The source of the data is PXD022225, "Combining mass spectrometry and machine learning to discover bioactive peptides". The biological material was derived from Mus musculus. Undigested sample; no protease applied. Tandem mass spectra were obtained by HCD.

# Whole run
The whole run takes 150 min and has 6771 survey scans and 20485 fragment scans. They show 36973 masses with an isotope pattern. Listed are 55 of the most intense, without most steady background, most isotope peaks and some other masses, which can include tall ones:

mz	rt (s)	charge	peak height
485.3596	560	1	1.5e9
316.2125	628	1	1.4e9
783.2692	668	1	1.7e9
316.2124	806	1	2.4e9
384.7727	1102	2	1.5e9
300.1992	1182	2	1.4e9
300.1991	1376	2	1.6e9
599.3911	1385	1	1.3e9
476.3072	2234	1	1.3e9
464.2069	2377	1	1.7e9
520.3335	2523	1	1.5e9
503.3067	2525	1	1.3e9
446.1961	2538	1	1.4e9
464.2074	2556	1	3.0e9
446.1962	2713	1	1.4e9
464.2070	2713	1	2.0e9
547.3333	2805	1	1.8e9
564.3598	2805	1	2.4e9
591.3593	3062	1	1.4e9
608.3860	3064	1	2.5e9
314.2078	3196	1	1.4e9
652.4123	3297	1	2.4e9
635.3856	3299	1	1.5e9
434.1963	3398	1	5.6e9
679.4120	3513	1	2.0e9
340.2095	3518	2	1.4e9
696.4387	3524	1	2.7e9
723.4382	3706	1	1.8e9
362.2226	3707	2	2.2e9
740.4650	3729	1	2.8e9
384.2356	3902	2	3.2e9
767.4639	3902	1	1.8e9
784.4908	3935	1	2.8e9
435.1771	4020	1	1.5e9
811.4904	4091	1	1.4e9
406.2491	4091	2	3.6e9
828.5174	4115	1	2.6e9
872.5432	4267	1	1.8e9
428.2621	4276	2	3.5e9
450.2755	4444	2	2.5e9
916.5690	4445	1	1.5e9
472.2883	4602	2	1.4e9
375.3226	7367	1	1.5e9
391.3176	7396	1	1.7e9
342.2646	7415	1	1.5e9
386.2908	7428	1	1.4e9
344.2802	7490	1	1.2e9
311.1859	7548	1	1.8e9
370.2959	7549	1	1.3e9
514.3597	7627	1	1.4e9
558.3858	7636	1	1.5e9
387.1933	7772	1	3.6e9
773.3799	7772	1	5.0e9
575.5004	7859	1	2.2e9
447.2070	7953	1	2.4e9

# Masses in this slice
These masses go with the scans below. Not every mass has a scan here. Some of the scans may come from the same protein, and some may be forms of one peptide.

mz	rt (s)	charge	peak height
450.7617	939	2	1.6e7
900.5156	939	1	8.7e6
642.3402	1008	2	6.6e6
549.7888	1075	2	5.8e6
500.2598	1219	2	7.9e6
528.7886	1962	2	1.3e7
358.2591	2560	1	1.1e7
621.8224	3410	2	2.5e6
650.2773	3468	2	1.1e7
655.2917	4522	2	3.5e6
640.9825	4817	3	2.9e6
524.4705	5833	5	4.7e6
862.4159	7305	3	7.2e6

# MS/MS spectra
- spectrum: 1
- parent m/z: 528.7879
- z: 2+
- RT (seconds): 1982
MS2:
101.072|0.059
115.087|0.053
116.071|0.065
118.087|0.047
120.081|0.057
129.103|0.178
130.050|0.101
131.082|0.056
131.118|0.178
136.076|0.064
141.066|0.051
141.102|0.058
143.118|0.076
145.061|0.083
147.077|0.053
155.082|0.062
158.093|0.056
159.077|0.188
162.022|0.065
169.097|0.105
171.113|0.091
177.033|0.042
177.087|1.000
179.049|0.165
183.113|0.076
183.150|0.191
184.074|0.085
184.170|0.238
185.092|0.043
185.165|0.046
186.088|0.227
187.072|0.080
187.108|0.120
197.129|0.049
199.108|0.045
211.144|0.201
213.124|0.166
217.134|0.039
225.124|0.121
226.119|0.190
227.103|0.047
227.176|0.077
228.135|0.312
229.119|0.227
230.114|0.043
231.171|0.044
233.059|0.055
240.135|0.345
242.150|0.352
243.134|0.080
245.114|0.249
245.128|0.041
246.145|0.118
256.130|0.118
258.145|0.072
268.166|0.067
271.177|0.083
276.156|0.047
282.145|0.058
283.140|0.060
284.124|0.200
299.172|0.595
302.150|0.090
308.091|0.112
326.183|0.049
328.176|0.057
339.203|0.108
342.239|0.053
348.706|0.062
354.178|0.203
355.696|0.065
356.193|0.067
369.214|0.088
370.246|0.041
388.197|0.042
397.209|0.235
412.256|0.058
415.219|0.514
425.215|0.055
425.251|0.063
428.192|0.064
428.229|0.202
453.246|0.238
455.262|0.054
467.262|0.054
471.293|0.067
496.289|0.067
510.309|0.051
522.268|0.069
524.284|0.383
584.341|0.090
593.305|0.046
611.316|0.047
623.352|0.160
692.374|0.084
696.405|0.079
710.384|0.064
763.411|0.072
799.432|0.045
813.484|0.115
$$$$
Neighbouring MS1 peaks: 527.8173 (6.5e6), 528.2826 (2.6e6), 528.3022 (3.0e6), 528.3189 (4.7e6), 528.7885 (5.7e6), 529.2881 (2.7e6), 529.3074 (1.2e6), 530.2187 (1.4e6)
Fragment matches: none
Possible identities: not identified
Some peaks fit a peptide that may have been co-isolated: IQKTPQIQV, charge 2, m/z 527.82; its peaks: y1 118.09, b2 242.15, y2 246.15, b3 370.25, b4 471.29, y5 584.34, b6 696.41, y7 813.48

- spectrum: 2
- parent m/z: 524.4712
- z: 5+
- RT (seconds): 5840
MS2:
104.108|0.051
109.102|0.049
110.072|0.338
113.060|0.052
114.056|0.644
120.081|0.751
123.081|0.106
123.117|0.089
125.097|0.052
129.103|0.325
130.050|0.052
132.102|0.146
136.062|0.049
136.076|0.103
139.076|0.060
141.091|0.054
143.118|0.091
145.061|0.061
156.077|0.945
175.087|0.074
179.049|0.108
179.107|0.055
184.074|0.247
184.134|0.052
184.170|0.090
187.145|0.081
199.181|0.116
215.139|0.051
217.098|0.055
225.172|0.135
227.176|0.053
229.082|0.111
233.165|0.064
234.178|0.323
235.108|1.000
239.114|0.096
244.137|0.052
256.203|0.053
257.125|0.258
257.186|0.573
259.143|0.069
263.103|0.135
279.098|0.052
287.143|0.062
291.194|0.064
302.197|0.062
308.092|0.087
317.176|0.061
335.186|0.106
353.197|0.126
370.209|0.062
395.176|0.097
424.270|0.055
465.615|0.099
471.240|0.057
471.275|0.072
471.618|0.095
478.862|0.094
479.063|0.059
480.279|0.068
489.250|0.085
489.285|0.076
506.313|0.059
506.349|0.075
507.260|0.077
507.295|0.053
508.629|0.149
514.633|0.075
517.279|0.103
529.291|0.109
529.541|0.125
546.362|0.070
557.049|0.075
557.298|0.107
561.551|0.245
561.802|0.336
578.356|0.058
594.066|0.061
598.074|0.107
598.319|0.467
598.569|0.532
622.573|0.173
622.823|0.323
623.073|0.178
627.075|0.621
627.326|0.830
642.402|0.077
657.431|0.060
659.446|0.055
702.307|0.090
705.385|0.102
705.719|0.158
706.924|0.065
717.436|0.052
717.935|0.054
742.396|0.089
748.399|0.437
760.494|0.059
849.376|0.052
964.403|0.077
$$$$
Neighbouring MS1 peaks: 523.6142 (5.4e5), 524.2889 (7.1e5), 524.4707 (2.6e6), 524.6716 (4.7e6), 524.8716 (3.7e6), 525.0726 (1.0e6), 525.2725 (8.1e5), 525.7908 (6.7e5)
Fragment matches:
- 156.08: y1
- 257.13: y2
- 370.21: y3
- 517.28: y4
- 259.14: y4^2
- 578.36: y10^2
- 642.40: y11^2
- 706.92: y12^2
- 471.62: y12^3
- 514.63: y13^3
- 705.39: y18^3
- 748.40: y19^3
- 114.06: b1
- 229.08: b2
- 239.11: y2-H2O
- 110.07: imm. H
- 120.08: imm. F
- 705.72: y18^3 M+1
Possible identities:
  [+42.0106]-ADFEDRVSDEEKVRIAAKFITH (secure)
Protein: F-actin-capping protein subunit alpha-1 (Capza1, P47753)

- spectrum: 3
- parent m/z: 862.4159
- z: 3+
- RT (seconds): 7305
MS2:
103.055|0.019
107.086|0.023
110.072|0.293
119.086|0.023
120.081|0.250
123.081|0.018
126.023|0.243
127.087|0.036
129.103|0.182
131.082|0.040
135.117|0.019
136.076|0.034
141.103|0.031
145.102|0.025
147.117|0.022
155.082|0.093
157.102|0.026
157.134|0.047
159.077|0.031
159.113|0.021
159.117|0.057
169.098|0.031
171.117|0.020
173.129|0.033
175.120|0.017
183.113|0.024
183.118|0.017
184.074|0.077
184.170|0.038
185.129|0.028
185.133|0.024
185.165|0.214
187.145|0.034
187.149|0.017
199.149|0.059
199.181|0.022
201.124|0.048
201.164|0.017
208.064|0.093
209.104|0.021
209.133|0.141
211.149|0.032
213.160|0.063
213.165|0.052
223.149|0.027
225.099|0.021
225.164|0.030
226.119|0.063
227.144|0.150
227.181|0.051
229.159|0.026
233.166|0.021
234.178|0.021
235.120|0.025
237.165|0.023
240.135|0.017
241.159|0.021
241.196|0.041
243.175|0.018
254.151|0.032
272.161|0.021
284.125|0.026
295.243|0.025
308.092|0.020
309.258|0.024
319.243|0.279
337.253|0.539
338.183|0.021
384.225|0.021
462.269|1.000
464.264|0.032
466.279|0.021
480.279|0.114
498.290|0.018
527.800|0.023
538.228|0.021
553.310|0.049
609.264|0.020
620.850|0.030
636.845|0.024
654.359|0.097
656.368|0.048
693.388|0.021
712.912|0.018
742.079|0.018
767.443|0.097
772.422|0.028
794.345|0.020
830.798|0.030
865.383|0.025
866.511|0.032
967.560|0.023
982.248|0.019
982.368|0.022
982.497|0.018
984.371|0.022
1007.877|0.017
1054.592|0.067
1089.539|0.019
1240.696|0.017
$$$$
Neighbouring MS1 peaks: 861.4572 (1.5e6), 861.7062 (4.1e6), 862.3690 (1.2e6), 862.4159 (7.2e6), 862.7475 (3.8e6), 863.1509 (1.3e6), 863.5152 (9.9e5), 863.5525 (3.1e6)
Fragment matches: none
Possible identities: no peptide assigned

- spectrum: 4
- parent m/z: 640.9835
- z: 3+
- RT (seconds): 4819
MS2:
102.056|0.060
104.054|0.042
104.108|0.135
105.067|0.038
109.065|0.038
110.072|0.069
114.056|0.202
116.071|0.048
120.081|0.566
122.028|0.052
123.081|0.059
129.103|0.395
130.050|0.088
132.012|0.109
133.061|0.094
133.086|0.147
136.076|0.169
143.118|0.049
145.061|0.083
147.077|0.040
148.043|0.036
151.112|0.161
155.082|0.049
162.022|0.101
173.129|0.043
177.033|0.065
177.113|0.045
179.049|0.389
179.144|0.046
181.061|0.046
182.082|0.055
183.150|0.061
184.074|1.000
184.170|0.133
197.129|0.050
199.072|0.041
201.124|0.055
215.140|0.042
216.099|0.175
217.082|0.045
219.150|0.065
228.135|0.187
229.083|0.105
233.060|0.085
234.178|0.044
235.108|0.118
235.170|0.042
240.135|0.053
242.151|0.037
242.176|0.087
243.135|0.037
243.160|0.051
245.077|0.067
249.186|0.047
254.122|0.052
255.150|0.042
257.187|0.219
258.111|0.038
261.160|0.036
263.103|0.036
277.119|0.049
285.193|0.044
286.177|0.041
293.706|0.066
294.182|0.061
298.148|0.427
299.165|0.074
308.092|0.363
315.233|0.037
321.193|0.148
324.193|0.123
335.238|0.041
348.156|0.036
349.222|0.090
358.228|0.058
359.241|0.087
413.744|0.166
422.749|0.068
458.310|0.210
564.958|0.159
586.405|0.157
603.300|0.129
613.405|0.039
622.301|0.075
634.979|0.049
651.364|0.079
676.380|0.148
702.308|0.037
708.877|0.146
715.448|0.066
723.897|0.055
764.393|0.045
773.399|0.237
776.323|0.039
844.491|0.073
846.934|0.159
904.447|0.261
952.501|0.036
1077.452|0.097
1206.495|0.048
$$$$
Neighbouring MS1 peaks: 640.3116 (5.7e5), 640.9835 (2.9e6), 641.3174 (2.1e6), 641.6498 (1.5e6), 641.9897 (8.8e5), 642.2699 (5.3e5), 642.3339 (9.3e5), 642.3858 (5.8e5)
Compared with scan 2, this peptide measures about 697.39 Da lighter. Recurring here: scan 2's b1 and b2. Moved by the same mass, divided by the ion's charge: that scan's y11^2 to 293.71 (y5^2 here), y12^2 to 358.23 (y6^2 here).
Fragment matches:
- 359.24: y3
- 458.31: y4
- 586.41: y5
- 293.71: y5^2
- 715.45: y6
- 358.23: y6^2
- 844.49: y7
- 422.75: y7^2
- 651.36: y11^2
- 708.88: y12^2
- 773.40: y13^2
- 846.93: y14^2
- 564.96: y14^3
- 904.45: y15^2
- 603.30: y15^3
- 114.06: b1
- 229.08: b2
- 776.32: b6
- 1077.45: b9
- 1206.50: b10
- 285.19: y5-NH3^2
- 349.22: y6-H2O^2
- 413.74: y7-H2O^2
- 764.39: y13-H2O^2
- 348.16: a3
- 634.98: precursor-H2O^3
- 102.06: imm. E
- 120.08: imm. F
Possible identities:
  [+42.0106]-ADFEDRVSDEEKVRIA (secure)
Protein: F-actin-capping protein subunit alpha-1 (Capza1, P47753)

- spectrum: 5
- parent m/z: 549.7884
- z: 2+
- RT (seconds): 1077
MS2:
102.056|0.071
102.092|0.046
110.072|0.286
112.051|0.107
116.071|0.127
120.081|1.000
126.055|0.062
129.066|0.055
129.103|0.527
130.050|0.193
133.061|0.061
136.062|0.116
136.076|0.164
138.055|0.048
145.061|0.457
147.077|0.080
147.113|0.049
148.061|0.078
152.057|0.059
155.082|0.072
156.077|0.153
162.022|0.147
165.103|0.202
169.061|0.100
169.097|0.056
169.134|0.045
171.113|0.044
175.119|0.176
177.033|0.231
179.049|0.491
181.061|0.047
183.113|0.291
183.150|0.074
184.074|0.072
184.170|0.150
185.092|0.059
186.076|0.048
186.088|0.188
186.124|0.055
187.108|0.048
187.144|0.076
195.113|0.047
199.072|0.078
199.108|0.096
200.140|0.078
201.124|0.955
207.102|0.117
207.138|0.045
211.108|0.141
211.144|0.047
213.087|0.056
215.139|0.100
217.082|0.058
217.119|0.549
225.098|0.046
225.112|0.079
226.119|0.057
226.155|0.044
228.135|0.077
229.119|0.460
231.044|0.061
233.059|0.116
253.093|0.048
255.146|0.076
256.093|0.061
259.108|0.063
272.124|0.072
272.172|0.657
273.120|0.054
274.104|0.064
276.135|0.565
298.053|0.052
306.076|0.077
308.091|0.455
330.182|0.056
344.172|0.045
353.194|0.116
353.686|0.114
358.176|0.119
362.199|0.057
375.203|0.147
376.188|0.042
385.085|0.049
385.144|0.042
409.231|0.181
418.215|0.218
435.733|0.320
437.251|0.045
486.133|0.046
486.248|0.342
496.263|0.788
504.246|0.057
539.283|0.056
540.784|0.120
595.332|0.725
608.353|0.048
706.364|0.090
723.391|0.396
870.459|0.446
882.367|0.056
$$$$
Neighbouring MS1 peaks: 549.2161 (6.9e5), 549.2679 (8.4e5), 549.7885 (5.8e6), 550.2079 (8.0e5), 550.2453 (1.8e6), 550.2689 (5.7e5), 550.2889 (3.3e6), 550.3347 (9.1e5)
Fragment matches:
- 175.12: y1
- 272.17: y2
- 409.23: y3
- 496.26: y4
- 595.33: y5
- 723.39: y6
- 362.20: y6^2
- 870.46: y7
- 435.73: y7^2
- 229.12: b2
- 376.19: b3
- 504.25: b4
- 255.15: y2-NH3
- 706.36: y6-NH3
- 353.19: y6-H2O^2
- 353.69: y6-NH3^2
- 211.11: b2-H2O
- 358.18: b3-H2O
- 102.06: a1
- 201.12: a2
- 540.78: precursor-H2O^2
- 169.10: VS-H2O internal
- 187.11: VS internal
- 200.14: QV-CO internal
- 225.10: SH internal
- 228.14: QV internal
- 276.14: FQ internal
- 375.20: VFQ internal
- 110.07: imm. H
- 120.08: imm. F
Possible identities:
  EVFQVSHPR (secure)
Protein: Maleylacetoacetate isomerase (Gstz1, Q9WVL0)

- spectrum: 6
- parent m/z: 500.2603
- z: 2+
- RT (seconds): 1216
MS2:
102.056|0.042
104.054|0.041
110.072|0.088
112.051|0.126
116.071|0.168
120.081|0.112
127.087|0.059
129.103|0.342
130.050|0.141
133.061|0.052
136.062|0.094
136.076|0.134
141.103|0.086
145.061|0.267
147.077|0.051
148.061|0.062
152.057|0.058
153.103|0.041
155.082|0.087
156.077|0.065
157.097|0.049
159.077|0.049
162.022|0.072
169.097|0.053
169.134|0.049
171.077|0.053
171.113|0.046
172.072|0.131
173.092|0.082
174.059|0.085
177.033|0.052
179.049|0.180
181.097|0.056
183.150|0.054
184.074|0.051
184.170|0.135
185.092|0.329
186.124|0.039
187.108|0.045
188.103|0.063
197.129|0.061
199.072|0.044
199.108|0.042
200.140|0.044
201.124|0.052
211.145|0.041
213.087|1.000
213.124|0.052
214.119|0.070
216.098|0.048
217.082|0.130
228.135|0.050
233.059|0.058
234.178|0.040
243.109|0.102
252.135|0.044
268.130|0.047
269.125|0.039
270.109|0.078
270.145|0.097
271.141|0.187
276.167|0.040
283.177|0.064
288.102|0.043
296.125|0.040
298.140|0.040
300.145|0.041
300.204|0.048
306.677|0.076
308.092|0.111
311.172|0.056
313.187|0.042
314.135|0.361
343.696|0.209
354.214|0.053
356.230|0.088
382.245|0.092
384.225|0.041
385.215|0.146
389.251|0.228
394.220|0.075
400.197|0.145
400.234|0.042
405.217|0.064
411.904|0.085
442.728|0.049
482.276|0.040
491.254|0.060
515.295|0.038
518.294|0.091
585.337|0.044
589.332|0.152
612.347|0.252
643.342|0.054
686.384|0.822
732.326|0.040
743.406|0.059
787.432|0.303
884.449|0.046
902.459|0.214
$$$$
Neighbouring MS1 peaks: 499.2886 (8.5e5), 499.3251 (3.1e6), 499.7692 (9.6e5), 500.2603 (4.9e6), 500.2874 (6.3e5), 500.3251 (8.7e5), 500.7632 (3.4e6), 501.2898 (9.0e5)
Fragment matches:
- 276.17: y2
- 389.25: y3
- 518.29: y4
- 589.33: y5
- 686.38: y6
- 343.70: y6^2
- 787.43: y7
- 394.22: y7^2
- 902.46: y8
- 213.09: b2
- 314.14: b3
- 102.06: y1-H2O
- 385.22: y7-H2O^2
- 884.45: y8-H2O
- 442.73: y8-H2O^2
- 296.13: b3-H2O
- 185.09: a2
- 491.25: precursor-H2O^2
- 252.14: TPA-H2O internal
- 270.15: TPA internal
- 298.14: PAE internal
Possible identities:
  PDTPAELRT (secure)
Protein: Maleylacetoacetate isomerase (Gstz1, Q9WVL0)

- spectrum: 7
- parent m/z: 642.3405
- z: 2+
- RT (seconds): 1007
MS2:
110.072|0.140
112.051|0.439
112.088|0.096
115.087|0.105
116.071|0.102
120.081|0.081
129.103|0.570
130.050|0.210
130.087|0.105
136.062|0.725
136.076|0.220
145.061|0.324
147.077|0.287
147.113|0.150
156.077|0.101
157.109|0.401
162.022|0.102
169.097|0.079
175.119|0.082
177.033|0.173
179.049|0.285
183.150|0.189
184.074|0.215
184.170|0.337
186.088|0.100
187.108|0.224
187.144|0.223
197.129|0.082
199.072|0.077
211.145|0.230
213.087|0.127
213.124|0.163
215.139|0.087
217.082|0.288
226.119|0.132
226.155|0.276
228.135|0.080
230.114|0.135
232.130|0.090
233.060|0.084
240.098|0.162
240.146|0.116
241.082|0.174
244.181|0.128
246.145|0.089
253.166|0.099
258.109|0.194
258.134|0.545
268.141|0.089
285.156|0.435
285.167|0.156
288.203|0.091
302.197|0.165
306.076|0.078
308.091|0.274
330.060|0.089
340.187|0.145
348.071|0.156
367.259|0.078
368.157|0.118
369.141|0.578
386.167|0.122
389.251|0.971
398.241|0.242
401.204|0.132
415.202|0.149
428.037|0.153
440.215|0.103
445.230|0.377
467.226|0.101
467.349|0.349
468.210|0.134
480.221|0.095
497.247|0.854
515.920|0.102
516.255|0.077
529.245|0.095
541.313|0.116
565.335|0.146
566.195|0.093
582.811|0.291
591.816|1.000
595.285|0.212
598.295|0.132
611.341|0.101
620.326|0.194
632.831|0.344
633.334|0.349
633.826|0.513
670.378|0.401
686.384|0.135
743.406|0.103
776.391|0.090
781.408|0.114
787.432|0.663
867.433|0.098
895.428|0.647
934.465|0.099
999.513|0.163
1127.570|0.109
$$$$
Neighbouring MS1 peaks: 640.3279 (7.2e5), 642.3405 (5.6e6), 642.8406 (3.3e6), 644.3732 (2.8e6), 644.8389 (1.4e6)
Against scan 6, this peptide measures about 284.16 Da heavier. Recurring here: that scan's y3, y6 and y7. Moved by the same mass: that scan's b2 to 497.25 (b4 here), b3 to 598.30 (b5 here).
Fragment matches:
- 389.25: y3
- 686.38: y6
- 787.43: y7
- 999.51: y9
- 1127.57: y10
- 285.17: b2
- 497.25: b4
- 598.30: b5
- 895.43: b8
- 582.81: b10^2
- 268.14: b2-NH3
- 480.22: b4-NH3
- 867.43: a8
- 633.33: precursor-H2O^2
- 633.83: precursor-NH3^2
- 112.09: imm. R-NH3
Possible identities:
  RQPDTPAELRT (secure)
Protein: Maleylacetoacetate isomerase (Gstz1, Q9WVL0)

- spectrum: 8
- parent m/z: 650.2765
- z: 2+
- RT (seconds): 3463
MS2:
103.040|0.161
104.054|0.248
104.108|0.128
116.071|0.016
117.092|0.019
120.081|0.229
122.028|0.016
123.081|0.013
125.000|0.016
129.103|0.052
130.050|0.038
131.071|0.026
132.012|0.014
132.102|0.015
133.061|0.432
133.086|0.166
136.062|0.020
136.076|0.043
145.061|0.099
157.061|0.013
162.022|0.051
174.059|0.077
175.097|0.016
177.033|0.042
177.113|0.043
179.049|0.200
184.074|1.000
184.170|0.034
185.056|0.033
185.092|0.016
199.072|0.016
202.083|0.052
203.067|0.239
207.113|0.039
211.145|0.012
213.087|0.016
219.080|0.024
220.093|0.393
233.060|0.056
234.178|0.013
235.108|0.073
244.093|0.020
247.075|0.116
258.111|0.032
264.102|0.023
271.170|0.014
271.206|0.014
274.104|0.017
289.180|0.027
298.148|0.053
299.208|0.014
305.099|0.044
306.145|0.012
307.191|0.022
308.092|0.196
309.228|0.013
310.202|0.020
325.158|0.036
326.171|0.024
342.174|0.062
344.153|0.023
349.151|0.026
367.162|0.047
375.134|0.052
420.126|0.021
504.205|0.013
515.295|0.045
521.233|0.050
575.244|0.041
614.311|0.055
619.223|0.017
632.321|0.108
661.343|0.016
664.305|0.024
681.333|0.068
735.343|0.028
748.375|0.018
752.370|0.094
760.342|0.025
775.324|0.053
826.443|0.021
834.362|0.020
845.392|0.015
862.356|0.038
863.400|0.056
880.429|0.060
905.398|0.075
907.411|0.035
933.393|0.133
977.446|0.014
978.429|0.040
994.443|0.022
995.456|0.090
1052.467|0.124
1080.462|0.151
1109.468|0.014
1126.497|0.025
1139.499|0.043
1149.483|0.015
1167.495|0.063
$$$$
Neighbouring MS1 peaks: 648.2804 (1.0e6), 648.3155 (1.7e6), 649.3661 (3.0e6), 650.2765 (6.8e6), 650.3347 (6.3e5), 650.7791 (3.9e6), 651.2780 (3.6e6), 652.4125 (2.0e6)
Fragment matches:
- 133.06: y1
- 220.09: y2
- 367.16: y3
- 681.33: y6
- 752.37: y7
- 880.43: y8
- 995.46: y9
- 1126.50: y10
- 174.06: b1
- 305.10: b2
- 420.13: b3
- 619.22: b5
- 775.32: b6
- 862.36: b7
- 933.39: b8
- 1080.46: b9
- 1167.50: b10
- 202.08: y2-H2O
- 203.07: y2-NH3
- 349.15: y3-H2O
- 664.31: y6-NH3
- 735.34: y7-NH3
- 863.40: y8-NH3
- 977.45: y9-H2O
- 978.43: y9-NH3
- 1109.47: y10-NH3
- 1149.48: b10-H2O
- 575.24: b10-H2O^2
- 834.36: a7
- 905.40: a8
- 1052.47: a9
- 1139.50: a10
- 207.11: FS-CO internal
- 219.08: MD-CO internal
- 235.11: FS internal
- 244.09: DQ internal
- 247.08: MD internal
- 306.15: SAF internal
- 375.13: MDQ internal
- 104.05: imm. M
- 120.08: imm. F
Possible identities:
  [+42.0106]-MMDQARSAFSN (secure)
Protein: Transferrin receptor protein 1 (Tfrc, Q62351)

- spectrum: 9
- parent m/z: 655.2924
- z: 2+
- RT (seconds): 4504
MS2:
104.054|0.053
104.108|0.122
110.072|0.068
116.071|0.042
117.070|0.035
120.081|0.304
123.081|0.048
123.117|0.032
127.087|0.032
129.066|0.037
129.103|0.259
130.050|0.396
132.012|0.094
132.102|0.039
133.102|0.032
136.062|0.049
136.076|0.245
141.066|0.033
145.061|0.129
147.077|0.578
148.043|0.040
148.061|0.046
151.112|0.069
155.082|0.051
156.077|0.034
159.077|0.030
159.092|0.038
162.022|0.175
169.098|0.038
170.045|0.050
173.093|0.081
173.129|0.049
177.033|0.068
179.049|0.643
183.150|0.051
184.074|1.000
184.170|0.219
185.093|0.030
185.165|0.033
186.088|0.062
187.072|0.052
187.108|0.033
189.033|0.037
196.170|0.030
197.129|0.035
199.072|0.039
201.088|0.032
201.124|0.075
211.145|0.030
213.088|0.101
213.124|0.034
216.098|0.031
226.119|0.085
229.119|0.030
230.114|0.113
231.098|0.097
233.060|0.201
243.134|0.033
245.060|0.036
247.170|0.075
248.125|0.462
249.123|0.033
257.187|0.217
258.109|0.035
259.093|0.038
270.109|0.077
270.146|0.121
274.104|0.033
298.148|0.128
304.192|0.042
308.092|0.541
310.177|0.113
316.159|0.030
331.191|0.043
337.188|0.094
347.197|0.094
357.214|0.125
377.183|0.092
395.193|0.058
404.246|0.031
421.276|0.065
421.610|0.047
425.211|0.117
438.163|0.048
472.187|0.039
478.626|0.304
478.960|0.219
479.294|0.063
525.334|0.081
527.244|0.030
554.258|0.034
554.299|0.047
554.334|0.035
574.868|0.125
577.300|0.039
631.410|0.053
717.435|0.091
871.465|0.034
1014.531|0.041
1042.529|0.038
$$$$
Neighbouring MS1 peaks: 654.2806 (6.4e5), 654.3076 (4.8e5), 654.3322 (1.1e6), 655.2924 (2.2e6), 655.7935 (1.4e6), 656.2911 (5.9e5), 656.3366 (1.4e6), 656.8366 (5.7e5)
Fragment matches: none
Possible identities: no peptide assigned

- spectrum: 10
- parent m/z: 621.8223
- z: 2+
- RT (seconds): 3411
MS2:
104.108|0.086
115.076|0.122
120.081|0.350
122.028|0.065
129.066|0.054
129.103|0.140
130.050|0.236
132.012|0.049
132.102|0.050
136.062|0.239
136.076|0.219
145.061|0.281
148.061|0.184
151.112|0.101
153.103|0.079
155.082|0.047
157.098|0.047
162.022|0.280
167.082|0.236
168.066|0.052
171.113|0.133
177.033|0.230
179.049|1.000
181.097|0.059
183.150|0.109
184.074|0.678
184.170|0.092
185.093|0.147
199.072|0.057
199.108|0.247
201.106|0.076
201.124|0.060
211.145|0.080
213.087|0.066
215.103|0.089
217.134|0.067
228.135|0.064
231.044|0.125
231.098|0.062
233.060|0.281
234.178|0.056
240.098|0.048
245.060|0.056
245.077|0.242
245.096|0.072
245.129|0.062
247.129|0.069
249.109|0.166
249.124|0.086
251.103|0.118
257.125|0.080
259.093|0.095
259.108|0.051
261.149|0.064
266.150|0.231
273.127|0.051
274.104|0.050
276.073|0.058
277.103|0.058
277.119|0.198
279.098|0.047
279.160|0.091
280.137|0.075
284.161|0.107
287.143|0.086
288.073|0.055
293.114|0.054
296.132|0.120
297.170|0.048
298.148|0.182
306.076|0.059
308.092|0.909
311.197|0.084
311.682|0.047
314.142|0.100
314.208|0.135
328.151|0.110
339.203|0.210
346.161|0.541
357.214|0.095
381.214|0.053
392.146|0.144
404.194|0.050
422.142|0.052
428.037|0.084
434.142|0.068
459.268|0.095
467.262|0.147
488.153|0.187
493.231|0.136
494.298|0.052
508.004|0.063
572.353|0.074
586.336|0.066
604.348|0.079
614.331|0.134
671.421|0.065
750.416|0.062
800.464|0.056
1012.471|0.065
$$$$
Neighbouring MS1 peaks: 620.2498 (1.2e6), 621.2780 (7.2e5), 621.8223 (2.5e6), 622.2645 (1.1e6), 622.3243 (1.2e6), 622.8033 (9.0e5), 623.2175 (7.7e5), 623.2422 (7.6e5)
Fragment matches:
- 148.06: y1
- 249.11: y2
- 346.16: y3
- 493.23: y4
- 185.09: b2
- 284.16: b3
- 381.21: b4
- 494.30: b5
- 750.42: b7
- 130.05: y1-H2O
- 231.10: y2-H2O
- 328.15: y3-H2O
- 167.08: b2-H2O
- 266.15: b3-H2O
- 604.35: b6-H2O
- 157.10: a2
- 339.20: PIQ internal
- 404.19: QQF internal
- 467.26: PIQQ internal
- 614.33: PIQQF internal
- 120.08: imm. F
Possible identities:
  PSVPIQQFPTE (secure)
Protein: Small ribosomal subunit protein uS2 (Rpsa, P14206)

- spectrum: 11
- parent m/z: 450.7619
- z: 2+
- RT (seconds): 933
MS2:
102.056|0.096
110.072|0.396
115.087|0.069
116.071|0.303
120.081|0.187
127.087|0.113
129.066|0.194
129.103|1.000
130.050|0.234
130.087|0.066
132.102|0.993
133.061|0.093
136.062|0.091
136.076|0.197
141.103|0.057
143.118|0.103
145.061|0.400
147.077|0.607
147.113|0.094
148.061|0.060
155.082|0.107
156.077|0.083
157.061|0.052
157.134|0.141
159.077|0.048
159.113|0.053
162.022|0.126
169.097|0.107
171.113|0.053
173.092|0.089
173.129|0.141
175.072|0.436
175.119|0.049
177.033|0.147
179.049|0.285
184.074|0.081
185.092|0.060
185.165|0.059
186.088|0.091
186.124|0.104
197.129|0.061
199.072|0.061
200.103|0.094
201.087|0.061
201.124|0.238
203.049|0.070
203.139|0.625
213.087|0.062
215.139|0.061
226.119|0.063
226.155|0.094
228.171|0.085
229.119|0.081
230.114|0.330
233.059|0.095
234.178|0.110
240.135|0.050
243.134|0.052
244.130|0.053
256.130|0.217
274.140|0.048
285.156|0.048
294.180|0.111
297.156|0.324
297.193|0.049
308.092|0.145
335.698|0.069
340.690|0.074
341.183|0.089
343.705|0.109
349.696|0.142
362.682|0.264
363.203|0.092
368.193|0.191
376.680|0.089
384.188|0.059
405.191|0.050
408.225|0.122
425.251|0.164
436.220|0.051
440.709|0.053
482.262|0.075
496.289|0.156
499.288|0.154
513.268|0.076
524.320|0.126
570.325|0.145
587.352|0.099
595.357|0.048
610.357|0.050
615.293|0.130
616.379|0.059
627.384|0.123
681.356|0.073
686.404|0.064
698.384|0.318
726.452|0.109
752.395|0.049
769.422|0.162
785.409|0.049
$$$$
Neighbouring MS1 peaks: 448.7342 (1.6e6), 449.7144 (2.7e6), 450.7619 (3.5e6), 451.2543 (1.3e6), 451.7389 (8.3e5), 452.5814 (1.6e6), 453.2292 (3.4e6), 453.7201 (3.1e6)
Fragment matches:
- 132.10: y1
- 203.14: y2
- 627.38: y6
- 726.45: y7
- 175.07: b2
- 274.14: b3
- 499.29: b5
- 570.33: b6
- 698.38: b7
- 349.70: b7^2
- 769.42: b8
- 610.36: y6-NH3
- 157.06: b2-H2O
- 256.13: b3-H2O
- 482.26: b5-NH3
- 681.36: b7-NH3
- 340.69: b7-H2O^2
- 341.18: b7-NH3^2
- 752.40: b8-NH3
- 147.08: a2
- 297.16: PAQ internal
- 297.19: KPA internal
- 368.19: PAQA internal
- 425.25: KPAQ internal
Possible identities:
  SSVKPAQAL (secure)
Protein: Retinol dehydrogenase 7 (Rdh7, O88451)

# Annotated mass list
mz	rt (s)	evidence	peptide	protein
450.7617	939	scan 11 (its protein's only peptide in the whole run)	SSVKPAQAL	Rdh7 (rests on one peptide)
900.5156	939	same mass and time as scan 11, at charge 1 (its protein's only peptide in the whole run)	SSVKPAQAL	Rdh7 (rests on one peptide)
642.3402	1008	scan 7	RQPDTPAELRT	Gstz1
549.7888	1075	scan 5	EVFQVSHPR	Gstz1
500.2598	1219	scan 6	PDTPAELRT	Gstz1
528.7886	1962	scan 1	unknown	-
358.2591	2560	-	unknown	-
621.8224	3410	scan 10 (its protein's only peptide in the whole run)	PSVPIQQFPTE	Rpsa (rests on one peptide)
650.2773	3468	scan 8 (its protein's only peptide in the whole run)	[+42.0106]-MMDQARSAFSN	Tfrc (rests on one peptide)
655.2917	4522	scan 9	unknown	-
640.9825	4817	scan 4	[+42.0106]-ADFEDRVSDEEKVRIA	Capza1
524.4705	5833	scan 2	[+42.0106]-ADFEDRVSDEEKVRIAAKFITH	Capza1
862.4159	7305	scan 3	unknown	-

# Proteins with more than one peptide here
- Scans 2 and 4: 2 peptides of F-actin-capping protein subunit alpha-1 (Capza1, P47753). These scans cover residues 2-23 of its 286 residues.
- Scans 5, 6 and 7: 3 peptides of Maleylacetoacetate isomerase (Gstz1, Q9WVL0). These scans cover residues 197-216 of its 216 residues.